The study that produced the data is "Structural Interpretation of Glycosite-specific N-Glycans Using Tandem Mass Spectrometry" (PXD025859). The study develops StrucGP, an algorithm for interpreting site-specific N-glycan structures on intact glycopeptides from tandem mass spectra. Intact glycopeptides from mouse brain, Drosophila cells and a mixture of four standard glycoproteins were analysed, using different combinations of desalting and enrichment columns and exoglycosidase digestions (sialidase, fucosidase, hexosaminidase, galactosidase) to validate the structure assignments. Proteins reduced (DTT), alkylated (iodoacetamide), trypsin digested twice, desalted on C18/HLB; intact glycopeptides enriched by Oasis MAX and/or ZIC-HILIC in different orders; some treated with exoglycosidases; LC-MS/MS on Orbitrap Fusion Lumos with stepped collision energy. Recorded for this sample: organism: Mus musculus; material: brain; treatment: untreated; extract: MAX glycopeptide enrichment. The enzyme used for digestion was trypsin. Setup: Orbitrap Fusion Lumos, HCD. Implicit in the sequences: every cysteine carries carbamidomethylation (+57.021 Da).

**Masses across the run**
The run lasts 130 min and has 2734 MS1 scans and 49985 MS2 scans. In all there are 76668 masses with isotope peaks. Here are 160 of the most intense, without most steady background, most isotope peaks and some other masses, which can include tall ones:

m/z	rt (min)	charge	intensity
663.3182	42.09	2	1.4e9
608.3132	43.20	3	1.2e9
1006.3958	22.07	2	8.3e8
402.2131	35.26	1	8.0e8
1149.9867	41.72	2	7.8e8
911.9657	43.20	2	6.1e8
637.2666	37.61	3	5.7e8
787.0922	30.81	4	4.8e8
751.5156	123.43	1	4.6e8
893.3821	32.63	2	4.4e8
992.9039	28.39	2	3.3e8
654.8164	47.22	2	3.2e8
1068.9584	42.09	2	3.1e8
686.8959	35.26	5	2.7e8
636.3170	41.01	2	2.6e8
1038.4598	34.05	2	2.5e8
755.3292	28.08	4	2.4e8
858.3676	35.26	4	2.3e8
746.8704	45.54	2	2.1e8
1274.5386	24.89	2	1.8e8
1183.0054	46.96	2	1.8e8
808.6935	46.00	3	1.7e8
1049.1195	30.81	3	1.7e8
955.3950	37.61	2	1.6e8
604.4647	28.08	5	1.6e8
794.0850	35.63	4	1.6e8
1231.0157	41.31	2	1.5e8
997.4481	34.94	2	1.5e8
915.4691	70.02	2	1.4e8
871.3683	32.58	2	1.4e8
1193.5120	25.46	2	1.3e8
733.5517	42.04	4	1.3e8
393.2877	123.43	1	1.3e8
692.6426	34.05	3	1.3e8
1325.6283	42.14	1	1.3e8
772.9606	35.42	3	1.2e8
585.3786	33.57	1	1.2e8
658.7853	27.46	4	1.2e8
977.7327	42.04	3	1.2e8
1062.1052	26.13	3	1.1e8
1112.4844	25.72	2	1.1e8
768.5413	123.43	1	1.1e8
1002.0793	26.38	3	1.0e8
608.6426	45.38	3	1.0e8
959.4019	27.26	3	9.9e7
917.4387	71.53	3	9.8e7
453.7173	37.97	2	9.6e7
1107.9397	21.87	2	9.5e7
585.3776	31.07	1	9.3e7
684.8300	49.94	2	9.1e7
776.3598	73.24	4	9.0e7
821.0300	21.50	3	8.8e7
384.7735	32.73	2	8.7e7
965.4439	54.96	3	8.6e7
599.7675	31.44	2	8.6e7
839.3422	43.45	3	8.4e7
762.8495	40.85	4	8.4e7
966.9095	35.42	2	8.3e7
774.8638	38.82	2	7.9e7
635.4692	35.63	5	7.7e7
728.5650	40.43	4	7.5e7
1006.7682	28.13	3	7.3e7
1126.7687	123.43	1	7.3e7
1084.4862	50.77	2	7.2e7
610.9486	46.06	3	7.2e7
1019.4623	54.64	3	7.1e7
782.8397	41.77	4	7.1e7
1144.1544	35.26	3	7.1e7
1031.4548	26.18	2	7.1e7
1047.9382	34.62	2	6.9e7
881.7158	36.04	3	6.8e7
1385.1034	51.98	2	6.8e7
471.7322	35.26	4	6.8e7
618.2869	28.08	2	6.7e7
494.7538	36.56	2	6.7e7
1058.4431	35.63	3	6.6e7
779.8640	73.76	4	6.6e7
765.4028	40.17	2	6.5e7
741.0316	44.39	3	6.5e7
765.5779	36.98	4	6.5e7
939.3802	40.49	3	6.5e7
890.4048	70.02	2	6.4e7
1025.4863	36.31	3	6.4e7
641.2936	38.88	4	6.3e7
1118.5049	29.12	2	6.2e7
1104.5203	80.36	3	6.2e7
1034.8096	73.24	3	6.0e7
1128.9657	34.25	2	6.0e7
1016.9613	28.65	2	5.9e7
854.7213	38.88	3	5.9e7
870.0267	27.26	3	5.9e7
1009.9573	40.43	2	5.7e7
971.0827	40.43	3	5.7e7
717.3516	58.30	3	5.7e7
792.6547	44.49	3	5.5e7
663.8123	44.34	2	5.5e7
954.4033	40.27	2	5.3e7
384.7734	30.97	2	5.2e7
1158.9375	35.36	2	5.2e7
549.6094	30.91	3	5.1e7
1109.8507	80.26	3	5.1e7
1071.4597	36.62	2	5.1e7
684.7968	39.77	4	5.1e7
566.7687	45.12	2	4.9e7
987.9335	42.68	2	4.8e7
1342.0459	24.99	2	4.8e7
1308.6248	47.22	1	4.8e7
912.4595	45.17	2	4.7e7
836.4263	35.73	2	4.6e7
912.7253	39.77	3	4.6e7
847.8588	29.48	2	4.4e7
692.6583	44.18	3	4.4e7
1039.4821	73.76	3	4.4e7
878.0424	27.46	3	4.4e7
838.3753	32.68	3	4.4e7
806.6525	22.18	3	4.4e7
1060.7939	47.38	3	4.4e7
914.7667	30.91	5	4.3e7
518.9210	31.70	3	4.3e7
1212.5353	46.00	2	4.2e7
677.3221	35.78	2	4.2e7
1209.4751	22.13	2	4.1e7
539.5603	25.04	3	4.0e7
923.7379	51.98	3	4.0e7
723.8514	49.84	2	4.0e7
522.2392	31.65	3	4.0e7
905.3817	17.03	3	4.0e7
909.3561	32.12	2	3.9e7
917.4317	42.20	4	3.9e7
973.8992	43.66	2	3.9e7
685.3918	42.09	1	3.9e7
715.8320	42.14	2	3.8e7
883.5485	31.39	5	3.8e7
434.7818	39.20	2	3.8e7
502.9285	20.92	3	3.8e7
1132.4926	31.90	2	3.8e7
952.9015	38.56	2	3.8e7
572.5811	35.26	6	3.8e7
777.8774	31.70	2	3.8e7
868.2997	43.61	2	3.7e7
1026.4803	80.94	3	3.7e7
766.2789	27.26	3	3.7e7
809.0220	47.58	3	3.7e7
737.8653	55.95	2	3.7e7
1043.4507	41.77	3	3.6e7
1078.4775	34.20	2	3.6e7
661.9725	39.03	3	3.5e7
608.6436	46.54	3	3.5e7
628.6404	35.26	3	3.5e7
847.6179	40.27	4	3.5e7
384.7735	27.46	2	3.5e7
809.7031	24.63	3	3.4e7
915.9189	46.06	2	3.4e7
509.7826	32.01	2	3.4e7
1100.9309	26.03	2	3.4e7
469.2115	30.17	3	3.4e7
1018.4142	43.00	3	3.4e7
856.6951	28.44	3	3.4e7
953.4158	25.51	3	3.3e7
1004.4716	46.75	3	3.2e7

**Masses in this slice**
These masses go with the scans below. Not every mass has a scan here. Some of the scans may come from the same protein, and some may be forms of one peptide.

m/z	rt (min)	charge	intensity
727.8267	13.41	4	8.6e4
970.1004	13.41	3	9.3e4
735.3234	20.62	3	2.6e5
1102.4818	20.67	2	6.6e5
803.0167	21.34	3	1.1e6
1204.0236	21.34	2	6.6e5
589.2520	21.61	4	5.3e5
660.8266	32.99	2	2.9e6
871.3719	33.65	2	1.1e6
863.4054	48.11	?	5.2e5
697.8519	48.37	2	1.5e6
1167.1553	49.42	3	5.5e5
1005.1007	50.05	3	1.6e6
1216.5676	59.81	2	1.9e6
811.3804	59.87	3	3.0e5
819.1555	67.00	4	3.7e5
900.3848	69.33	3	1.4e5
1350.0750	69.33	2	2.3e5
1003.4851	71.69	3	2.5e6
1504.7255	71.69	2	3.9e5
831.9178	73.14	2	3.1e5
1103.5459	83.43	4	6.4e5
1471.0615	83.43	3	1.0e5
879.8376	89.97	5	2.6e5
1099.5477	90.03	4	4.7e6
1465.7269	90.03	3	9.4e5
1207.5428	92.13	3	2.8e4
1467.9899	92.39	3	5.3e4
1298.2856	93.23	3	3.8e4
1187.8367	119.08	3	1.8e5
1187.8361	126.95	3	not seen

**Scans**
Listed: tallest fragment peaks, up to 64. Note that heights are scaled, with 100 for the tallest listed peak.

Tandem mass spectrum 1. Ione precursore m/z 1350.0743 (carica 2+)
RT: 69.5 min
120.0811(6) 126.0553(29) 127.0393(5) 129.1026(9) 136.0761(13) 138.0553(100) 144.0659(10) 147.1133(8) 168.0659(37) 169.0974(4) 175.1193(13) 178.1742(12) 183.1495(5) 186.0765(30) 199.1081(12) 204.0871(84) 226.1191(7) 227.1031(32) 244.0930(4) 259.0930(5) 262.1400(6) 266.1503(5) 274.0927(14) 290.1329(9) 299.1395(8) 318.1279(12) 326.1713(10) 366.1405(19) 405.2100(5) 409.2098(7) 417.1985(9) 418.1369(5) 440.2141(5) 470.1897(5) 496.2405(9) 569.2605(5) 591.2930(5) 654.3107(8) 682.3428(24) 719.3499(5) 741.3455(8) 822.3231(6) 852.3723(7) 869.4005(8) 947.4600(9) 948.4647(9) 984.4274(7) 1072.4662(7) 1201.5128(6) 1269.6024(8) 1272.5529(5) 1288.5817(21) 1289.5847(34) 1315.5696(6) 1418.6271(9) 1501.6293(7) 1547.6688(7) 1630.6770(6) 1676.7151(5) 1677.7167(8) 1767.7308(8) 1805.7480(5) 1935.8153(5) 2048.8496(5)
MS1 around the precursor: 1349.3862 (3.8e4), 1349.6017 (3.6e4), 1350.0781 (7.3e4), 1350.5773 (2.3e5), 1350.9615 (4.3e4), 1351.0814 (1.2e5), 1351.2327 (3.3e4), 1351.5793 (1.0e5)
Marked peaks:
mz,ion
175.1193,y1
405.2100,y3
591.2930,y4
719.3499,y5
947.4600,y7
1288.5817,y10
299.1395,a2
136.0761,immonium Y
948.4647,y7 13C
Top candidate: YYPEVNEEEEEPEDEVQWTER - 0.90

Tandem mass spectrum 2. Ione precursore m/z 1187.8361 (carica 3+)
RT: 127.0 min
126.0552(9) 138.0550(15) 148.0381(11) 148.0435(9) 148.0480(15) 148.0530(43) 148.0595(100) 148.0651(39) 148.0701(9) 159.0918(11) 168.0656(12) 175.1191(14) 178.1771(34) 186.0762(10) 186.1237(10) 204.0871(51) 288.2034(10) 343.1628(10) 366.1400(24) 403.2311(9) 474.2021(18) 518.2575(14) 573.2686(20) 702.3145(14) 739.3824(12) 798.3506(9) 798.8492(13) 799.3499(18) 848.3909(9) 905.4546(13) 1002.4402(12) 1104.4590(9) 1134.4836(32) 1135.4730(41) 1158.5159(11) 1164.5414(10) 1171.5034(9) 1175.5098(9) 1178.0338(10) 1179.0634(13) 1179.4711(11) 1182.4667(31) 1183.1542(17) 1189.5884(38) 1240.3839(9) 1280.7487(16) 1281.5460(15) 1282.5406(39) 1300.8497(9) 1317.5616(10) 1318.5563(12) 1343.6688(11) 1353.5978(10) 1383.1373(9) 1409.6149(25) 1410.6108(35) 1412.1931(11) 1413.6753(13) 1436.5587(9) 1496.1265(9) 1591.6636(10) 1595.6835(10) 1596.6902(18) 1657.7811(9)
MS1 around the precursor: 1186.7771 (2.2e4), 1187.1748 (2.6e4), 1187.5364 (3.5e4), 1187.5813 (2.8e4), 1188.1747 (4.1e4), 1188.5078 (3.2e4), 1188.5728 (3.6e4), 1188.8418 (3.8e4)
Marked peaks:
mz,ion
175.1191,y1
288.2034,y2
403.2311,y3
518.2575,y4
848.3909,y7
1135.4730,y10
1282.5406,y11
1410.6108,y13
1596.6902,y14
798.8492,y14++
343.1628,b3
474.2021,b4
573.2686,b5
702.3145,b6
1317.5616,b12
1179.4711,y20-NH3++
186.1237,a2
159.0918,immonium W
799.3499,y14++ 13C
1318.5563,b12 13C
Top candidate: NVEMVEGNQGQMCINMEWGAFGDN[+0.9840]GCLDDIR picked at isotope +1 - 0.85

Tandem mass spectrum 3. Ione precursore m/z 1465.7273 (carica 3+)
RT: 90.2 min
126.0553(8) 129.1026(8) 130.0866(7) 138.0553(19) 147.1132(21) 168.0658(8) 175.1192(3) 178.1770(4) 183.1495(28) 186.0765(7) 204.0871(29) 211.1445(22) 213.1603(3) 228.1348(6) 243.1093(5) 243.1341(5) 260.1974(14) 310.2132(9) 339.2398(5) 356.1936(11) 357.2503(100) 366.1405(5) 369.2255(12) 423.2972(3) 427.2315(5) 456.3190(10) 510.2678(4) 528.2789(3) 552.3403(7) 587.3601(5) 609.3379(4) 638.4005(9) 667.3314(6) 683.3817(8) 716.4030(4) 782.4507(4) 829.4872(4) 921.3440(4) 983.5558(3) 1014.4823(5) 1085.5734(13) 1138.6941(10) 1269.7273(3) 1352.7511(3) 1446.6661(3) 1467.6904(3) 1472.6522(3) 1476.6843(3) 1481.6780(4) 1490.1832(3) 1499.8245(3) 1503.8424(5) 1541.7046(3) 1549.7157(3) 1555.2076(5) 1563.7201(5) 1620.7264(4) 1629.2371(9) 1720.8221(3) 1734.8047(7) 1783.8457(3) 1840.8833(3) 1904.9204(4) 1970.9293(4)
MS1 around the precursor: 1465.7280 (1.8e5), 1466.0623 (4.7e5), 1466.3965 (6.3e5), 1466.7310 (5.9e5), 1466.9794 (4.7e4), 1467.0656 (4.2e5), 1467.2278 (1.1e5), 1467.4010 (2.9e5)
Marked peaks:
mz,ion
147.1132,y1
260.1974,y2
357.2503,y3
456.3190,y4
587.3601,y5
716.4030,y6
829.4872,y7
1138.6941,y10
1269.7273,y11
1503.8424,y13
228.1348,b2
356.1936,b3
427.2315,b4
528.2789,b5
1085.5734,b10
1446.6661,b26++
1490.1832,b27++
1563.7201,b28++
1629.2371,b29++
1783.8457,b32++
1904.9204,b34++
129.1026,y1-H2O
130.0866,y1-NH3
339.2398,y3-H2O
510.2678,b5-H2O
609.3379,b6-H2O
1481.6780,b27-NH3++
1555.2076,b28-NH3++
1620.7264,b29-NH3++
183.1495,internal-PI-CO
211.1445,internal-PI
213.1603,internal-IV
243.1093,internal-NQ
243.1341,internal-EI
310.2132,internal-PIV
423.2972,internal-PIVL
552.3403,internal-PIVLE
683.3817,internal-PIVLEM
Top candidate: LNQATVTSNRPGLFYGQCSEICGSNHSFMPIVLEMVPLK - 0.90

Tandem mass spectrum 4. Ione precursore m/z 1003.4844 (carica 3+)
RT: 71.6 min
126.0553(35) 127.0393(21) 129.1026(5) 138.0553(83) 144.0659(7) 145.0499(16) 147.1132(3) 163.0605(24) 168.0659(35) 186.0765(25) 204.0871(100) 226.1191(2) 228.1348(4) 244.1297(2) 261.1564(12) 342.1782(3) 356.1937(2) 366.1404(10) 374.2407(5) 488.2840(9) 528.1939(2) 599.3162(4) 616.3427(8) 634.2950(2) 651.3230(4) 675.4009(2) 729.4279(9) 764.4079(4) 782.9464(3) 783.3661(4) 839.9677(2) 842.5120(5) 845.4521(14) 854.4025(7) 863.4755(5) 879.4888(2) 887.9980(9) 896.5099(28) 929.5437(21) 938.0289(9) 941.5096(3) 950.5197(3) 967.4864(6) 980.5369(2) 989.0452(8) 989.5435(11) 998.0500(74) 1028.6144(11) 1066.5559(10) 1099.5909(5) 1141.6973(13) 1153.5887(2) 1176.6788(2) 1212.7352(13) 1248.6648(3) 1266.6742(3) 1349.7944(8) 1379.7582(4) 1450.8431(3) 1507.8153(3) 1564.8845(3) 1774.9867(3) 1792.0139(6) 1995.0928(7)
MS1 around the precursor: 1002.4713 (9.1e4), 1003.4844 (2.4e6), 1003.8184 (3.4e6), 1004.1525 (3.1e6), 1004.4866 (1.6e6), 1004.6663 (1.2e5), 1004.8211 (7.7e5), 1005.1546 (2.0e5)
Marked peaks:
mz,ion
147.1132,y1
261.1564,y2
374.2407,y3
488.2840,y4
616.3427,y5
729.4279,y6
842.5120,y7
929.5437,y8
1028.6144,y9
1141.6973,y10
1212.7352,y11
1349.7944,y12
675.4009,y12++
1450.8431,y13
1564.8845,y14
782.9464,y14++
839.9677,y15++
228.1348,b2
342.1782,b3
651.3230,b6
764.4079,b7
863.4755,b8
1176.6788,b11
129.1026,y1-H2O
244.1297,y2-NH3
599.3162,y5-NH3
634.2950,b6-NH3
138.0553,HexNAc fragment oxonium
144.0659,HexNAc fragment oxonium
168.0659,HexNAc-2H2O oxonium
186.0765,HexNAc-H2O oxonium
204.0871,HexNAc oxonium
366.1404,HexHexNAc oxonium
528.1939,Hex2HexNAc oxonium
896.5099,Y0++
998.0500,Y1++
1099.5909,Y2++
1792.0139,Y0
1995.0928,Y1
356.1937,internal-LQN
Top candidate: IN[+1216.4229]NTHALVSLLQNLNK - 0.90

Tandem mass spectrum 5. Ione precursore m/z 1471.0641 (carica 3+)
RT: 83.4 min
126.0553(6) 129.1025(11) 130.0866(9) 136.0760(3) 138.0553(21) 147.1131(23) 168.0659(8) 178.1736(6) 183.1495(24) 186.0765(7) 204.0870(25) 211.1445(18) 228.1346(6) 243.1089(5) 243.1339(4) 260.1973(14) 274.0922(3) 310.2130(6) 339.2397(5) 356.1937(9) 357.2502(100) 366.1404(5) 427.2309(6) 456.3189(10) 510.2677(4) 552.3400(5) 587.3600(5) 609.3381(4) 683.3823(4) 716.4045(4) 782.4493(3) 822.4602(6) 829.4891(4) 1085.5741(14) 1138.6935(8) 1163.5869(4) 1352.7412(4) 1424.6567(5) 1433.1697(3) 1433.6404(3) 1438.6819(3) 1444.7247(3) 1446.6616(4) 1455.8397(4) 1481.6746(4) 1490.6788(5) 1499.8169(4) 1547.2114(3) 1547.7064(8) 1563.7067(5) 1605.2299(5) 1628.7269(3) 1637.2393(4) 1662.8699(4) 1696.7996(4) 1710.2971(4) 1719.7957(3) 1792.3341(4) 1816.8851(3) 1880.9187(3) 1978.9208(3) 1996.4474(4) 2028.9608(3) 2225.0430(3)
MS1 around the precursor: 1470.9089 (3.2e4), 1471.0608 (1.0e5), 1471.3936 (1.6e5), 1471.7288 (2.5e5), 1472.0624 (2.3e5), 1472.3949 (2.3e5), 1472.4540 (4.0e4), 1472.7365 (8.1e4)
Against scan 3, the neutral mass is about 16.01 Da heavier. The peaks in common include that scan's y1, y2, y3, y4, y5, y6, y7 and y10. Moved by the same mass, divided by the ion's charge: scan 3's b29++ to 1637.2393.
Marked peaks:
mz,ion
147.1131,y1
260.1973,y2
357.2502,y3
456.3189,y4
587.3600,y5
716.4045,y6
829.4891,y7
1138.6935,y10
228.1346,b2
356.1937,b3
427.2309,b4
1085.5741,b10
1352.7412,b13
1662.8699,b15
1446.6616,b26++
1563.7067,b28++
1637.2393,b29++
129.1025,y1-H2O
130.0866,y1-NH3
339.2397,y3-H2O
1455.8397,y13-CH4SO
510.2677,b5-H2O
609.3381,b6-H2O
1481.6746,b27-NH3++
1628.7269,b29-NH3++
183.1495,internal-PI-CO
211.1445,internal-PI
243.1089,internal-NQ
243.1339,internal-EI
310.2130,internal-PIV
552.3400,internal-PIVLE
683.3823,internal-PIVLEM
136.0760,immonium Y
Top candidate: LNQATVTSNRPGLFYGQCSEICGSNHSFM[+15.9949]PIVLEMVPLK - 0.90

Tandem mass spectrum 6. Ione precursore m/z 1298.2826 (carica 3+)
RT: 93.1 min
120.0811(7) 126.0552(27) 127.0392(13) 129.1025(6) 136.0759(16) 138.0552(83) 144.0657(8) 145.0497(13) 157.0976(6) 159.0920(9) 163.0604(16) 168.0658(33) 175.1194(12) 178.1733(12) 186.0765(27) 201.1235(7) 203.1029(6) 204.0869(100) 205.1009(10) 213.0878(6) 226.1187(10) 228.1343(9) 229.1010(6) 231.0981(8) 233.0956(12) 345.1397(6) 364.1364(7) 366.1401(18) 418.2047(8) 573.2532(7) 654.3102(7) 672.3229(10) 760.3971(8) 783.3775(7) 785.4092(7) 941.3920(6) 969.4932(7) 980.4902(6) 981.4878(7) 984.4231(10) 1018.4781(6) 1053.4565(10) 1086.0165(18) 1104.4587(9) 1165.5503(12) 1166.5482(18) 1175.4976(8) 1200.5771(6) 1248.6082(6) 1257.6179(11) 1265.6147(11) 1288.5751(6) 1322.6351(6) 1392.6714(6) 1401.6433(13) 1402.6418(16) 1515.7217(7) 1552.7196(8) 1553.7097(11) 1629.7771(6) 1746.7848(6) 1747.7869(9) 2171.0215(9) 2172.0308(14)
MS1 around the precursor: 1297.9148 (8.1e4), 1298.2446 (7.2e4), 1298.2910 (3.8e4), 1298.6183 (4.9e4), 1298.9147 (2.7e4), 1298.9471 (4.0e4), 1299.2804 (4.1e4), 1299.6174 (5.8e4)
Marked peaks:
mz,ion
175.1194,y1
418.2047,y4
760.3971,y7
1018.4781,y9
1165.5503,y10
1392.6714,y12
1552.7196,y13
1746.7848,y15
2171.0215,y19
1086.0165,y19++
233.0956,b2
364.1364,b3
205.1009,a2
120.0811,immonium F
1166.5482,y10 13C
1553.7097,y13 13C
1747.7869,y15 13C
2172.0308,y19 13C
Top candidate: TMMACGGSIQTSVNALVPDVLGHCQVFEETQIGGER picked at isotope +1 - 0.90

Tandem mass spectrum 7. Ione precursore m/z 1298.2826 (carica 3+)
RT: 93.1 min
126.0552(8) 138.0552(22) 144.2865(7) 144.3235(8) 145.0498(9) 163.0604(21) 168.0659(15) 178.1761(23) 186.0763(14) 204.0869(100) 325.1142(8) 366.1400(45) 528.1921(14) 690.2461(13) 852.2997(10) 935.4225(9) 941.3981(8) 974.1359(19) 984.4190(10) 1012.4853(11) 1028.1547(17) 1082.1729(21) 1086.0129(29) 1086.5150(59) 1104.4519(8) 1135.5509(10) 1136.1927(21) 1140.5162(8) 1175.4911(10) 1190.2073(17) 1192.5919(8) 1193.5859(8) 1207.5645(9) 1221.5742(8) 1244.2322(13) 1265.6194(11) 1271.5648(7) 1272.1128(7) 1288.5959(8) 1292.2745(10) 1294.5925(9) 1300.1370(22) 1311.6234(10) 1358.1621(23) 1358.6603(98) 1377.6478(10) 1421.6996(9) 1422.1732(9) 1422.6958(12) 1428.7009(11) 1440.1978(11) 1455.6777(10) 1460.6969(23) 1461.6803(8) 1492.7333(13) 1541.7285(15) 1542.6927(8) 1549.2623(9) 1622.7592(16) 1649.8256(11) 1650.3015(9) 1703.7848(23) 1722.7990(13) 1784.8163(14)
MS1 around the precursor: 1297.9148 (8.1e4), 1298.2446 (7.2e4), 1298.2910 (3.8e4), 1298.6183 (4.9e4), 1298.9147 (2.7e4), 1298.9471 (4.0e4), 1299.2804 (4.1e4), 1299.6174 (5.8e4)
Marked peaks:
mz,ion
984.4190,y7
1140.5162,y9
1271.5648,y10
1542.6927,y13
935.4225,y16++
1265.6194,b12
1421.6996,b14
1649.8256,b16
1012.4853,b20++
1311.6234,b26++
1292.2745,precursor-H2O+++
1422.6958,b14 13C
Top candidate: VQAEHSESGQLVGVDLSTGEPMVAAEMGVWDNYCVK - 0.60

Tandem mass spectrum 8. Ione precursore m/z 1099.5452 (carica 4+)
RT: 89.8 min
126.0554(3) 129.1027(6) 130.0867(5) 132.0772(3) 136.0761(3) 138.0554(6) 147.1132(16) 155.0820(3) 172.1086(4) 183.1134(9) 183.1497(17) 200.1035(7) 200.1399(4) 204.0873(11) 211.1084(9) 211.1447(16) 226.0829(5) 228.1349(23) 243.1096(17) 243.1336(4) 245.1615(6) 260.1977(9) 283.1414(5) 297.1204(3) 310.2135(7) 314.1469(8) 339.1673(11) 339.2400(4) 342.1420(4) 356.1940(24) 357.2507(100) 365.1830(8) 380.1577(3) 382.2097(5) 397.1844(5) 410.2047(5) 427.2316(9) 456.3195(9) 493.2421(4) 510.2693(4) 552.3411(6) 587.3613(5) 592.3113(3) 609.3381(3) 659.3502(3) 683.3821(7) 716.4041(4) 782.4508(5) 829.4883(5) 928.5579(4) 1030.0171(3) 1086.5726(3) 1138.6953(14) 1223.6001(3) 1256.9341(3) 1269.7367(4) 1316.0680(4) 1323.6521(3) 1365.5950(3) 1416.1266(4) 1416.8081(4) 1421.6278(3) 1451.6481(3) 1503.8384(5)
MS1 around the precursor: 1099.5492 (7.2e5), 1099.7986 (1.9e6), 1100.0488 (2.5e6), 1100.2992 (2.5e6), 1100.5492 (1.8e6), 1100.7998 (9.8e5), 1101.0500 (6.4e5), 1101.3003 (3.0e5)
The same neutral mass as scan 3, in a different charge state and at about the same time. The peaks in common include that scan's y3, y4, y5, y6, y7, y10, y11 and y13.
Marked peaks:
mz,ion
147.1132,y1
260.1977,y2
357.2507,y3
456.3195,y4
587.3613,y5
716.4041,y6
829.4883,y7
928.5579,y8
1138.6953,y10
1269.7367,y11
1416.8081,y12
1503.8384,y13
1030.0171,y18++
1256.9341,y33+++
1323.6521,y35+++
228.1349,b2
356.1940,b3
427.2316,b4
129.1027,y1-H2O
130.0867,y1-NH3
339.2400,y3-H2O
211.1084,b2-NH3
339.1673,b3-NH3
410.2047,b4-NH3
510.2693,b5-H2O
609.3381,b6-H2O
200.1399,a2
155.0820,internal-PG
172.1086,internal-QA-CO
183.1497,internal-PI-CO
200.1035,internal-QA
211.1447,internal-PI
243.1096,internal-NQ
243.1336,internal-EI
310.2135,internal-PIV
314.1469,internal-NQA
552.3411,internal-PIVLE
683.3821,internal-PIVLEM
136.0761,immonium Y
Top candidate: LNQATVTSNRPGLFYGQCSEICGSNHSFMPIVLEMVPLK - 0.90

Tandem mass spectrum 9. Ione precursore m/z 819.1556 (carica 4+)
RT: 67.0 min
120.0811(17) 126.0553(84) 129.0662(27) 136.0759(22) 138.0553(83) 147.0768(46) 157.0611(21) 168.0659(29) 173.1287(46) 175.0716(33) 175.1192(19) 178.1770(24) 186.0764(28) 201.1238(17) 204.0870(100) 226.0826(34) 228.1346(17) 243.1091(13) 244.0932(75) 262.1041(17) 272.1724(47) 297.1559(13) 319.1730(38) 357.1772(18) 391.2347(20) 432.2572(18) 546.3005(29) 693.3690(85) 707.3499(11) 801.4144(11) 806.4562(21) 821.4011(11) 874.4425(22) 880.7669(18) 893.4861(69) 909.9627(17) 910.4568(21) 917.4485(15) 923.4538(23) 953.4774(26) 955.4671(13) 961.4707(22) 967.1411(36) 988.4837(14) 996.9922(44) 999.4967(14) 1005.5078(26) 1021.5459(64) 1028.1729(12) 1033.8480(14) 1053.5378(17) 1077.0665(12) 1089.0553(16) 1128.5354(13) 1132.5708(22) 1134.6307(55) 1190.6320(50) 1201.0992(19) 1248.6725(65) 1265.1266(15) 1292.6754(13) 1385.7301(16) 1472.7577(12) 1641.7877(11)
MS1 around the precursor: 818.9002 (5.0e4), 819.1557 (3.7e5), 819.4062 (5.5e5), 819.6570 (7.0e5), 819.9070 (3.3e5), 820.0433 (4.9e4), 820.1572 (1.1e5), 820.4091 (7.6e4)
Marked peaks: no ion series assigned
Top candidate: no confident match

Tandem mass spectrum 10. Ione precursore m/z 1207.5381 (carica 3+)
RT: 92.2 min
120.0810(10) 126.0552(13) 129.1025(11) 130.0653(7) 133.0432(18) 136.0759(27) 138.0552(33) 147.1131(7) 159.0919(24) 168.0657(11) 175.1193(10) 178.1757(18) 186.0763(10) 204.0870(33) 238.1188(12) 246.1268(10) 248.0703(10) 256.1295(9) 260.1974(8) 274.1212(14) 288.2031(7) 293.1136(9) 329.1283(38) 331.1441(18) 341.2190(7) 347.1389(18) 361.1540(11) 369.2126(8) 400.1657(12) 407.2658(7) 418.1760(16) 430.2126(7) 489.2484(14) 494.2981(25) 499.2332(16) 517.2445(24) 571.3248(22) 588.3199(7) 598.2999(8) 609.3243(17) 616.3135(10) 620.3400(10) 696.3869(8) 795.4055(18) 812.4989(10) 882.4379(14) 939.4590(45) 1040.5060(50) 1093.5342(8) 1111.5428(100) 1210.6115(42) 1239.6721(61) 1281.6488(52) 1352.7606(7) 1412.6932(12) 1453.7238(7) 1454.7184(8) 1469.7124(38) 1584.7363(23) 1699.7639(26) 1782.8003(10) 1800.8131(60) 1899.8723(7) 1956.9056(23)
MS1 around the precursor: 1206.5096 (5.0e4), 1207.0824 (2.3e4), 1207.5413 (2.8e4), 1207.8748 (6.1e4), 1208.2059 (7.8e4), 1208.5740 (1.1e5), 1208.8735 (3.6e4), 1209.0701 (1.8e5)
Marked peaks:
mz,ion
175.1193,y1
288.2031,y2
571.3248,y5
812.4989,y7
1239.6721,y11
620.3400,y11++
1352.7606,y12
274.1212,b2
246.1268,a2
120.0810,immonium F
133.0432,immonium C(cam)
136.0759,immonium Y
159.0919,immonium W
Top candidate: WSYEYTDYEDLCFDSYMIPTNDLKPGELR - 0.90

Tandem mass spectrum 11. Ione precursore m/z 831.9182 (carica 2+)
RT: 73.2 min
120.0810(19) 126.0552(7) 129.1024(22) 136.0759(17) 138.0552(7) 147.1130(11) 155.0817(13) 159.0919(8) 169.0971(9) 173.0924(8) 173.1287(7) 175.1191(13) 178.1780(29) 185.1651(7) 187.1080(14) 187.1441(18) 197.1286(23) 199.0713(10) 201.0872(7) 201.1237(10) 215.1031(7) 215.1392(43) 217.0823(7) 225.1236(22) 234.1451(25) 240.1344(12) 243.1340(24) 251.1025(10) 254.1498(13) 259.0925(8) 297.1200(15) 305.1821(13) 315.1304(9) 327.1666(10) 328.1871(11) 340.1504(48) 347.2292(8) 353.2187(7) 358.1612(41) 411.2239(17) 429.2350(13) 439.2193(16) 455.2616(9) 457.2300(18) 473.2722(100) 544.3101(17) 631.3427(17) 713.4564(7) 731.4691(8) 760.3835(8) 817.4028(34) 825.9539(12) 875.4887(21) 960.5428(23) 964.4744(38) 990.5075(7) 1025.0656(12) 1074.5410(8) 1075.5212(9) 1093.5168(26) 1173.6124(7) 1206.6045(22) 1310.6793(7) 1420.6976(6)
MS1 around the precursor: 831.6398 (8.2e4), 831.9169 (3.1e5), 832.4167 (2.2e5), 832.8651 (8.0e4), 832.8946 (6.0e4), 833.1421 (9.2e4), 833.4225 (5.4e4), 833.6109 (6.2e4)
Marked peaks:
mz,ion
147.1130,y1
234.1451,y2
305.1821,y3
473.2722,y5
544.3101,y6
631.3427,y7
760.3835,y8
817.4028,y9
964.4744,y10
1093.5168,y11
1206.6045,y12
1420.6976,y14
243.1340,b2
358.1612,b3
457.2300,b4
129.1024,y1-H2O
455.2616,y5-H2O
225.1236,b2-H2O
340.1504,b3-H2O
439.2193,b4-H2O
215.1392,a2
429.2350,a4
169.0971,internal-AP
187.1080,internal-DV-CO
199.0713,internal-ES-H2O
215.1031,internal-DV
217.0823,internal-ES
240.1344,internal-APA
327.1666,internal-SAPA
328.1871,internal-IDV
120.0810,immonium F
Top candidate: EIDVLEFGESAPAASK - 0.99

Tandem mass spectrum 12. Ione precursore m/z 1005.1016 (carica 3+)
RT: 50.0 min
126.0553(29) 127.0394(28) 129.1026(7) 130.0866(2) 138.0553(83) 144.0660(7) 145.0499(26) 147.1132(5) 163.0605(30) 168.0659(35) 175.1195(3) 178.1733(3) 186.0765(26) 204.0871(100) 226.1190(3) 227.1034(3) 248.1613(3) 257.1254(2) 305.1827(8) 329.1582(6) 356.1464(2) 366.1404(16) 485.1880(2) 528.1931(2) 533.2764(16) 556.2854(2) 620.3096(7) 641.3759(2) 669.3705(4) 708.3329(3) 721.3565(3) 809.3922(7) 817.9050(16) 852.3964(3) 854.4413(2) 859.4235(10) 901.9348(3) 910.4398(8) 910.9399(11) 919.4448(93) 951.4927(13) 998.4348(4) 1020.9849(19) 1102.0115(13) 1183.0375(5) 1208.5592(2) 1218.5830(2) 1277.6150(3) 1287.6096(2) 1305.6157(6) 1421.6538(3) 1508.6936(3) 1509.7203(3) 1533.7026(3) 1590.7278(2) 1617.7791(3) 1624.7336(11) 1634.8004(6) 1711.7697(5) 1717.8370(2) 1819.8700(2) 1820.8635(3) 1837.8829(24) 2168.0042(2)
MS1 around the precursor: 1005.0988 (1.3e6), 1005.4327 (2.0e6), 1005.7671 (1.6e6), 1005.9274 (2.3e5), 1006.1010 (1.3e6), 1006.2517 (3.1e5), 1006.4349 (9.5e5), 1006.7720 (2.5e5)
Marked peaks:
mz,ion
147.1132,y1
248.1613,y2
305.1827,y3
533.2764,y5
620.3096,y6
721.3565,y7
852.3964,y8
329.1582,b3
556.2854,b5
669.3705,b6
129.1026,y1-H2O
130.0866,y1-NH3
641.3759,a6
138.0553,HexNAc fragment oxonium
144.0660,HexNAc fragment oxonium
168.0659,HexNAc-2H2O oxonium
186.0765,HexNAc-H2O oxonium
204.0871,HexNAc oxonium
366.1404,HexHexNAc oxonium
528.1931,Hex2HexNAc oxonium
817.9050,Y0++
919.4448,Y1++
1020.9849,Y2++
1102.0115,Y3++
1183.0375,Y4++
1634.8004,Y0
1837.8829,Y1
Top candidate: RGDLNIN[+1378.4757]MTSPMGTK - 0.90

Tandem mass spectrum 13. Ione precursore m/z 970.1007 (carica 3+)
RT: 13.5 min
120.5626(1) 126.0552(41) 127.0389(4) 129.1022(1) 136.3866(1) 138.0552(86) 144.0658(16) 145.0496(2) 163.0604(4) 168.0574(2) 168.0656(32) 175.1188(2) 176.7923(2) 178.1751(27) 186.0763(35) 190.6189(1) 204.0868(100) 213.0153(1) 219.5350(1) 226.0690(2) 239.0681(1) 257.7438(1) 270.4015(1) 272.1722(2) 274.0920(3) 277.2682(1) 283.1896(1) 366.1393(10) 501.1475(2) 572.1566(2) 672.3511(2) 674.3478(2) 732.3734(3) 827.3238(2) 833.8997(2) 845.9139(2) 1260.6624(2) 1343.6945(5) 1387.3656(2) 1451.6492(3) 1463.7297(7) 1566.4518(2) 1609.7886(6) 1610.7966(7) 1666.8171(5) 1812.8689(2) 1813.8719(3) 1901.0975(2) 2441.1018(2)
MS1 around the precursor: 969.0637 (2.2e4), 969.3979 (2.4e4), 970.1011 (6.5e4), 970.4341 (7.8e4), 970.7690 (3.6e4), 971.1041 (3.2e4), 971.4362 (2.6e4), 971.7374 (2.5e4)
Marked peaks:
mz,ion
175.1188,y1
272.1722,y2
129.1022,b2++
674.3478,b6
138.0552,HexNAc fragment oxonium
144.0658,HexNAc fragment oxonium
168.0656,HexNAc-2H2O oxonium
186.0763,HexNAc-H2O oxonium
204.0868,HexNAc oxonium
366.1393,HexHexNAc oxonium
732.3734,Y1++
833.8997,Y2++
1260.6624,Y0
1463.7297,Y1
1609.7886,Y1+Fuc
1666.8171,Y2
1812.8689,Y2+Fuc
1610.7966,Y1+Fuc 13C
1813.8719,Y2+Fuc 13C
Top candidate: KKSN[+1647.6132]ESVSEPR - 0.90

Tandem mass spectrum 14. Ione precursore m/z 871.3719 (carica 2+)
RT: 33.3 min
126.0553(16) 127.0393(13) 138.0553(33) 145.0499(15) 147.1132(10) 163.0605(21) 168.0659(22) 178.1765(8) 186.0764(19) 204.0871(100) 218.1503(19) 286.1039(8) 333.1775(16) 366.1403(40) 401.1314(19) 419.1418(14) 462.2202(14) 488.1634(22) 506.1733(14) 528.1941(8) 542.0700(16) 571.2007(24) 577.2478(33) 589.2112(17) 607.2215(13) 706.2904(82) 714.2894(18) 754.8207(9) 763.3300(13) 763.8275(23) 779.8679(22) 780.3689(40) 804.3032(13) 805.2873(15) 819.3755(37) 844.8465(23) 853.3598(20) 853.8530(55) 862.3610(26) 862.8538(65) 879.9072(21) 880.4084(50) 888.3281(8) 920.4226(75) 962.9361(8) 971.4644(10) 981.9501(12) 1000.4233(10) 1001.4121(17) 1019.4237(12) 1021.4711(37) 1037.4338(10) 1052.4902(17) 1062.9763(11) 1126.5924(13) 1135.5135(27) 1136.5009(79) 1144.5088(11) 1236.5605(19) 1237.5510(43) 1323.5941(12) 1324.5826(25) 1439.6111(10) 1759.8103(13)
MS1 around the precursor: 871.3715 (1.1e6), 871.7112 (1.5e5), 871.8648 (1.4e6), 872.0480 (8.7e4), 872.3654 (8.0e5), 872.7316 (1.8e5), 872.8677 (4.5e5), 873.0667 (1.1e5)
Marked peaks:
mz,ion
147.1132,y1
218.1503,y2
333.1775,y3
462.2202,y4
577.2478,y5
706.2904,y6
819.3755,y7
920.4226,y8
1021.4711,y9
1135.5135,y10
1236.5605,y11
1323.5941,y12
763.3300,y14++
419.1418,b4
506.1733,b5
607.2215,b6
754.8207,y14-NH3++
286.1039,b3-H2O
401.1314,b4-H2O
488.1634,b5-H2O
589.2112,b6-H2O
804.3032,b8-H2O
805.2873,b8-NH3
1019.4237,b10-NH3
862.3610,precursor-H2O++
862.8538,precursor-NH3++
763.8275,y14++ 13C
Top candidate: ESSDSTNTTIEDEDAK - 0.99

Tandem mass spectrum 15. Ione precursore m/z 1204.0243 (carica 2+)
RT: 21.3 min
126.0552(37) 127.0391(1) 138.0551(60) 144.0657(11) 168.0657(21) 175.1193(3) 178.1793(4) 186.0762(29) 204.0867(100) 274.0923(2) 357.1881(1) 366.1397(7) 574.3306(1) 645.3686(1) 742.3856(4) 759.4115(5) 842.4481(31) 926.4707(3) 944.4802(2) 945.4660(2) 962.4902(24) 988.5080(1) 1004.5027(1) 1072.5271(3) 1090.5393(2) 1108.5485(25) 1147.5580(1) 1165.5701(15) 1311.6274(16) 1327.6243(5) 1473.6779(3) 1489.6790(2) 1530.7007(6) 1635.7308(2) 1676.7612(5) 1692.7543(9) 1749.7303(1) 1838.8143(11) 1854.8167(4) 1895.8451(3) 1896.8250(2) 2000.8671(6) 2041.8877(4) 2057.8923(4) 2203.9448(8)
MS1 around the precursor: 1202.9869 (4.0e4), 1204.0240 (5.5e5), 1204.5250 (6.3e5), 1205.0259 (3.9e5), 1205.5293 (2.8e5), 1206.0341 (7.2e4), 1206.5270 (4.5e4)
Marked peaks:
mz,ion
175.1193,y1
574.3306,y5
645.3686,y6
357.1881,y3-NH3
138.0551,HexNAc fragment oxonium
144.0657,HexNAc fragment oxonium
168.0657,HexNAc-2H2O oxonium
186.0762,HexNAc-H2O oxonium
204.0867,HexNAc oxonium
366.1397,HexHexNAc oxonium
759.4115,Y0
962.4902,Y1
1108.5485,Y1+Fuc
1165.5701,Y2
1311.6274,Y2+Fuc
1327.6243,Y3
1489.6790,Y4
Top candidate: NASLQAR with an N-glycan of about 1648 Da, composition not settled - 0.90

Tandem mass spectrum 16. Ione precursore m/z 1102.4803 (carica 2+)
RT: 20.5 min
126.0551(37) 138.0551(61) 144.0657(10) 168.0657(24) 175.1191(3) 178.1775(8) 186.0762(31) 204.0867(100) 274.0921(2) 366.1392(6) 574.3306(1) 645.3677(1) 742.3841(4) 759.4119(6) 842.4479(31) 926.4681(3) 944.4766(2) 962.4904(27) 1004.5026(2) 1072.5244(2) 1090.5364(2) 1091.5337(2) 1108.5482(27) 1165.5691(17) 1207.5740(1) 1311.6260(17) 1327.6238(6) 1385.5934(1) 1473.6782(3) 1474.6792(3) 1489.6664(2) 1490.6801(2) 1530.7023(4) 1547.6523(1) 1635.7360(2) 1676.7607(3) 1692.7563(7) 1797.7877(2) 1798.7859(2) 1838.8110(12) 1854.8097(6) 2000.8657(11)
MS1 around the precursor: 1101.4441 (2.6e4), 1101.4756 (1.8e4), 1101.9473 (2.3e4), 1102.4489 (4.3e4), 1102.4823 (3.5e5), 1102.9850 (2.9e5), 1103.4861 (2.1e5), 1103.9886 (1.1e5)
Marked peaks:
mz,ion
175.1191,y1
574.3306,y5
645.3677,y6
138.0551,HexNAc fragment oxonium
144.0657,HexNAc fragment oxonium
168.0657,HexNAc-2H2O oxonium
186.0762,HexNAc-H2O oxonium
204.0867,HexNAc oxonium
366.1392,HexHexNAc oxonium
759.4119,Y0
962.4904,Y1
1108.5482,Y1+Fuc
1165.5691,Y2
1311.6260,Y2+Fuc
1327.6238,Y3
1489.6664,Y4
1490.6801,Y4 13C
Top candidate: N[+1444.5339]ASLQAR - 0.90

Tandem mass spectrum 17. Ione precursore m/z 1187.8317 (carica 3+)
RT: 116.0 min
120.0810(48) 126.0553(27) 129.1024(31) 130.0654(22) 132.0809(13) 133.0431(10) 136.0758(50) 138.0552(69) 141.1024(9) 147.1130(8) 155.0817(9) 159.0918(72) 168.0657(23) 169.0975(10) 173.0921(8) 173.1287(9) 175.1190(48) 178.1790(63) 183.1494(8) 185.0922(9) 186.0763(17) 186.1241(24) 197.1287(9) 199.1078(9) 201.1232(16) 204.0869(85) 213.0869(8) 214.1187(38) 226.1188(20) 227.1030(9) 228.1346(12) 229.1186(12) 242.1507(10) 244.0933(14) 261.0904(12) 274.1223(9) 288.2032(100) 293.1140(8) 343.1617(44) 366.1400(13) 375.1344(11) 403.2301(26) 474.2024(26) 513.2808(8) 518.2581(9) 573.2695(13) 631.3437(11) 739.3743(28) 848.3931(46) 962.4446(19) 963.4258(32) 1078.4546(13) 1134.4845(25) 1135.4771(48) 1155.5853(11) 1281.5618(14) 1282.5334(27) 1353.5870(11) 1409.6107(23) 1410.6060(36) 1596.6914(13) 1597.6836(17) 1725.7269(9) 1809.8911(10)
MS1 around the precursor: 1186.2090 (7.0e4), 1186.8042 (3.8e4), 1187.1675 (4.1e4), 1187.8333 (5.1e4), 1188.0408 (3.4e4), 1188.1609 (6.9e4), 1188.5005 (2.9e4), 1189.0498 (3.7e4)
Marked peaks:
mz,ion
175.1190,y1
288.2032,y2
403.2301,y3
518.2581,y4
631.3437,y5
848.3931,y7
963.4258,y8
1078.4546,y9
1135.4771,y10
1282.5334,y11
1353.5870,y12
1410.6060,y13
1596.6914,y14
1725.7269,y15
214.1187,b2
343.1617,b3
474.2024,b4
573.2695,b5
186.1241,a2
201.1232,internal-VE-CO
228.1346,internal-IN
229.1186,internal-VE
261.0904,internal-EM
274.1223,internal-CI
375.1344,internal-NME
120.0810,immonium F
133.0431,immonium C(cam)
159.0918,immonium W
1597.6836,y14 13C
Top candidate: NVEMVEGNQGQMCINMEWGAFGDN[+0.9840]GCLDDIR picked at isotope +1 - 0.80

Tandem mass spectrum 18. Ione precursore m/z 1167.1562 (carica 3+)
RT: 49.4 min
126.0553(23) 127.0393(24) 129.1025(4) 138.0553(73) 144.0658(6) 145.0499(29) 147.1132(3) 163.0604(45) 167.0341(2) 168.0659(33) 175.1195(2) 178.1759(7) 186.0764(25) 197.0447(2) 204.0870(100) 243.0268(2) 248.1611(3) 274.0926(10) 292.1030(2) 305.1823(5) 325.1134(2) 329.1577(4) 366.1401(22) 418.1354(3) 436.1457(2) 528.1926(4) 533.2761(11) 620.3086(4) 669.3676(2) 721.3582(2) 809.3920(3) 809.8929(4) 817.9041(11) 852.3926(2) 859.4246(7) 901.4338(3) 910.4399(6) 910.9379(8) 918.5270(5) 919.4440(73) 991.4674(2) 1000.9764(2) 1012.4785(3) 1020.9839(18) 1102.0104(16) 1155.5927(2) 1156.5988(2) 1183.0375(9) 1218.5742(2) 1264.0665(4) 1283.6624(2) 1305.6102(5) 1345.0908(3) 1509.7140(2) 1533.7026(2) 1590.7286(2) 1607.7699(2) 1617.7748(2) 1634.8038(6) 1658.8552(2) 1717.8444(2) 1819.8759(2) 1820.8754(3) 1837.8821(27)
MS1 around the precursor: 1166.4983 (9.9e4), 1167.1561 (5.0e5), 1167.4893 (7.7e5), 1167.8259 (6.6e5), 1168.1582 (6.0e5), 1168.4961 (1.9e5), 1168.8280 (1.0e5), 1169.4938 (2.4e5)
Marked peaks:
mz,ion
147.1132,y1
248.1611,y2
305.1823,y3
533.2761,y5
620.3086,y6
721.3582,y7
852.3926,y8
329.1577,b3
669.3676,b6
129.1025,y1-H2O
138.0553,HexNAc fragment oxonium
144.0658,HexNAc fragment oxonium
168.0659,HexNAc-2H2O oxonium
186.0764,HexNAc-H2O oxonium
204.0870,HexNAc oxonium
366.1401,HexHexNAc oxonium
528.1926,Hex2HexNAc oxonium
817.9041,Y0++
919.4440,Y1++
1020.9839,Y2++
1102.0104,Y3++
1183.0375,Y4++
1264.0665,Y5++
1634.8038,Y0
1837.8821,Y1
Top candidate: RGDLNINMTSPMGTK with an N-glycan of about 1865 Da, composition not settled - 0.90

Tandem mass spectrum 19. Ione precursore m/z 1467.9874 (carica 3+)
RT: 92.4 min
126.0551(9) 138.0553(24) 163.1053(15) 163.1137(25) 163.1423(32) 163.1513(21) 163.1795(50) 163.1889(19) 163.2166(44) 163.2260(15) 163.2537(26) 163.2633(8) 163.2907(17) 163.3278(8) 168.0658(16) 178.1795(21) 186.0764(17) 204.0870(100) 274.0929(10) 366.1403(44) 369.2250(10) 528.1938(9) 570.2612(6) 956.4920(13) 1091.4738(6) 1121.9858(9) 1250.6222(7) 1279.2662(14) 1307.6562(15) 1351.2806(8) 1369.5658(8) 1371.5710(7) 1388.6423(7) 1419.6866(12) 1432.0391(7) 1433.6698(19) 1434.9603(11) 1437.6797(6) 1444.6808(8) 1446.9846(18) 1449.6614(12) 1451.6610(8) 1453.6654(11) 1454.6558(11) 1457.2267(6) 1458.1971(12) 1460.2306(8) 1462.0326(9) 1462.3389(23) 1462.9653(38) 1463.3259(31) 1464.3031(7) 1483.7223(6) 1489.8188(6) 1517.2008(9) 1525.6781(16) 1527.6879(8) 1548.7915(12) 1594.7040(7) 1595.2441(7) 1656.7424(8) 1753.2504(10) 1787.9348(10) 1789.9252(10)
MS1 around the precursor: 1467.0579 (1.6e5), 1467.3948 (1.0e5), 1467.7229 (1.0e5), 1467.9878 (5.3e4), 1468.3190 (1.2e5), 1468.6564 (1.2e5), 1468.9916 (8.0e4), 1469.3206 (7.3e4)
Marked peaks:
mz,ion
570.2612,y4
1121.9858,y20++
1517.2008,y27++
1091.4738,b10
1369.5658,b12
Top candidate: SQNVSMESEVYDTPENIVHGSGSQLFDHVAECLGDFM[+15.9949]EK - 0.60

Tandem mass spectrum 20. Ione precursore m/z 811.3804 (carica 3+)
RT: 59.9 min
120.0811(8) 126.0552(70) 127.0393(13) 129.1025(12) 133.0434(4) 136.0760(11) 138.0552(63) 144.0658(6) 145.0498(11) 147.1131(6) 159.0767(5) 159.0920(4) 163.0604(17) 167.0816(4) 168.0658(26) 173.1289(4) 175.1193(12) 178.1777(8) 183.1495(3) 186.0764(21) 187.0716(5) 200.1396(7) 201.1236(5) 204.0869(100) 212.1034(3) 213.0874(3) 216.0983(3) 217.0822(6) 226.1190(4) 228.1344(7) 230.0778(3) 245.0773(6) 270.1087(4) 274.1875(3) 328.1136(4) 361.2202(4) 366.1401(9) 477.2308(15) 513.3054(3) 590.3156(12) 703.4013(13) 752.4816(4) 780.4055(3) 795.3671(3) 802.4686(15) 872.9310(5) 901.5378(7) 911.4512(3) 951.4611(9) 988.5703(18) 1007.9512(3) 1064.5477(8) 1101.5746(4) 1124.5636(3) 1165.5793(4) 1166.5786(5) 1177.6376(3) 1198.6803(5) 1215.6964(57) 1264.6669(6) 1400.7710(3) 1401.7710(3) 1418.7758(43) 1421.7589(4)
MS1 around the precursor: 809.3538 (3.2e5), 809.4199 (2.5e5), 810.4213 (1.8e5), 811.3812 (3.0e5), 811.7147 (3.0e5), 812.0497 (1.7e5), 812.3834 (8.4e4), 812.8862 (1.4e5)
Marked peaks:
mz,ion
147.1131,y1
477.2308,y5
590.3156,y6
703.4013,y7
802.4686,y8
901.5378,y9
988.5703,y10
228.1344,b2
513.3054,b5
129.1025,y1-H2O
200.1396,a2
138.0552,HexNAc fragment oxonium
144.0658,HexNAc fragment oxonium
168.0658,HexNAc-2H2O oxonium
186.0764,HexNAc-H2O oxonium
204.0869,HexNAc oxonium
366.1401,HexHexNAc oxonium
1215.6964,Y0
1418.7758,Y1
159.0767,internal-AS
173.1289,internal-LS-CO
201.1236,internal-LS
216.0983,internal-GAS
Top candidate: N[+1216.4229]LSVVILGASDK - 0.90

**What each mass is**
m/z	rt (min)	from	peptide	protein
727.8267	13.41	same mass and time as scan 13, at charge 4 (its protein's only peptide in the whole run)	KKSN[+1647.6132]ESVSEPR	Slc39a6 (rests on one peptide)
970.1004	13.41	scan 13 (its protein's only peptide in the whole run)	KKSN[+1647.6132]ESVSEPR	Slc39a6 (rests on one peptide)
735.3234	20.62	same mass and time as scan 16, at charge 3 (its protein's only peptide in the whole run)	N[+1444.5339]ASLQAR	Tmem132b (rests on one peptide)
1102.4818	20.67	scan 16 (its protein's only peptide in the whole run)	N[+1444.5339]ASLQAR	Tmem132b (rests on one peptide)
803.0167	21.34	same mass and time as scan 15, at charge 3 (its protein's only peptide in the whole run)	NASLQAR, glycosylated (about 1648 Da of glycan, composition uncertain)	Tmem132b (rests on one peptide)
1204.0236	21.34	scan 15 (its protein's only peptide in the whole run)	NASLQAR, glycosylated (about 1648 Da of glycan, composition uncertain)	Tmem132b (rests on one peptide)
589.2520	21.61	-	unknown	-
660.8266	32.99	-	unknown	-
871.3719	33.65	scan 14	ESSDSTNTTIEDEDAK	Camk2b
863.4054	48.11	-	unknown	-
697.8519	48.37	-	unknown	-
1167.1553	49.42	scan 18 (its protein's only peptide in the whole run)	RGDLNINMTSPMGTK plus an N-glycan near 1865 Da; its composition is open	Pcsk2 (rests on one peptide)
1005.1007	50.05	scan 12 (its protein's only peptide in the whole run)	RGDLNIN[+1378.4757]MTSPMGTK	Pcsk2 (rests on one peptide)
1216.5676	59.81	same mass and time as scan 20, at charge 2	N[+1216.4229]LSVVILGASDK	Cdh13
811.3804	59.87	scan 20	N[+1216.4229]LSVVILGASDK	Cdh13
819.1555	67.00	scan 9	unknown	-
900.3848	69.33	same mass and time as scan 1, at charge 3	YYPEVNEEEEEPEDEVQWTER	Kif1a
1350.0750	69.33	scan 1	YYPEVNEEEEEPEDEVQWTER	Kif1a
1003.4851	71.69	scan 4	IN[+1216.4229]NTHALVSLLQNLNK	Cdh13
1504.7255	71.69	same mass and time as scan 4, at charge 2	IN[+1216.4229]NTHALVSLLQNLNK	Cdh13
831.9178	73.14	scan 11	EIDVLEFGESAPAASK	Palm
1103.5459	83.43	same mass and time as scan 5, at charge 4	LNQATVTSNRPGLFYGQCSEICGSNHSFM[+15.9949]PIVLEMVPLK	Mtco2
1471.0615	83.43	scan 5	LNQATVTSNRPGLFYGQCSEICGSNHSFM[+15.9949]PIVLEMVPLK	Mtco2
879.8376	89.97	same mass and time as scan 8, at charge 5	LNQATVTSNRPGLFYGQCSEICGSNHSFMPIVLEMVPLK	Mtco2
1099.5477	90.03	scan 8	LNQATVTSNRPGLFYGQCSEICGSNHSFMPIVLEMVPLK	Mtco2
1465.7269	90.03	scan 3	LNQATVTSNRPGLFYGQCSEICGSNHSFMPIVLEMVPLK	Mtco2
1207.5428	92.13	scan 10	WSYEYTDYEDLCFDSYMIPTNDLKPGELR	Mtco2
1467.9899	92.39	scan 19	SQNVSMESEVYDTPENIVHGSGSQLFDHVAECLGDFM[+15.9949]EK (uncertain)	Hk1, if the peptide is right
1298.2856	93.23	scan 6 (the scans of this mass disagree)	TMMACGGSIQTSVNALVPDVLGHCQVFEETQIGGER picked at isotope +1	Cct7
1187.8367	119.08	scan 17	NVEMVEGNQGQMCINMEWGAFGDN[+0.9840]GCLDDIR picked at isotope +1 (uncertain)	Hk1, if the peptide is right
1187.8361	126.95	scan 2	NVEMVEGNQGQMCINMEWGAFGDN[+0.9840]GCLDDIR picked at isotope +1	Hk1

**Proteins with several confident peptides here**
- Scans 3, 5, 8 and 10: 2 peptides of Cytochrome c oxidase subunit 2 (Mtco2, P00405). These scans cover residues 106-134 and 179-217 of its 227 residues.
- Scans 4 and 20: 2 peptides of Cadherin-13 (Cdh13, Q9WTR5). These scans cover residues 598-609 and 637-652 of its 714 residues.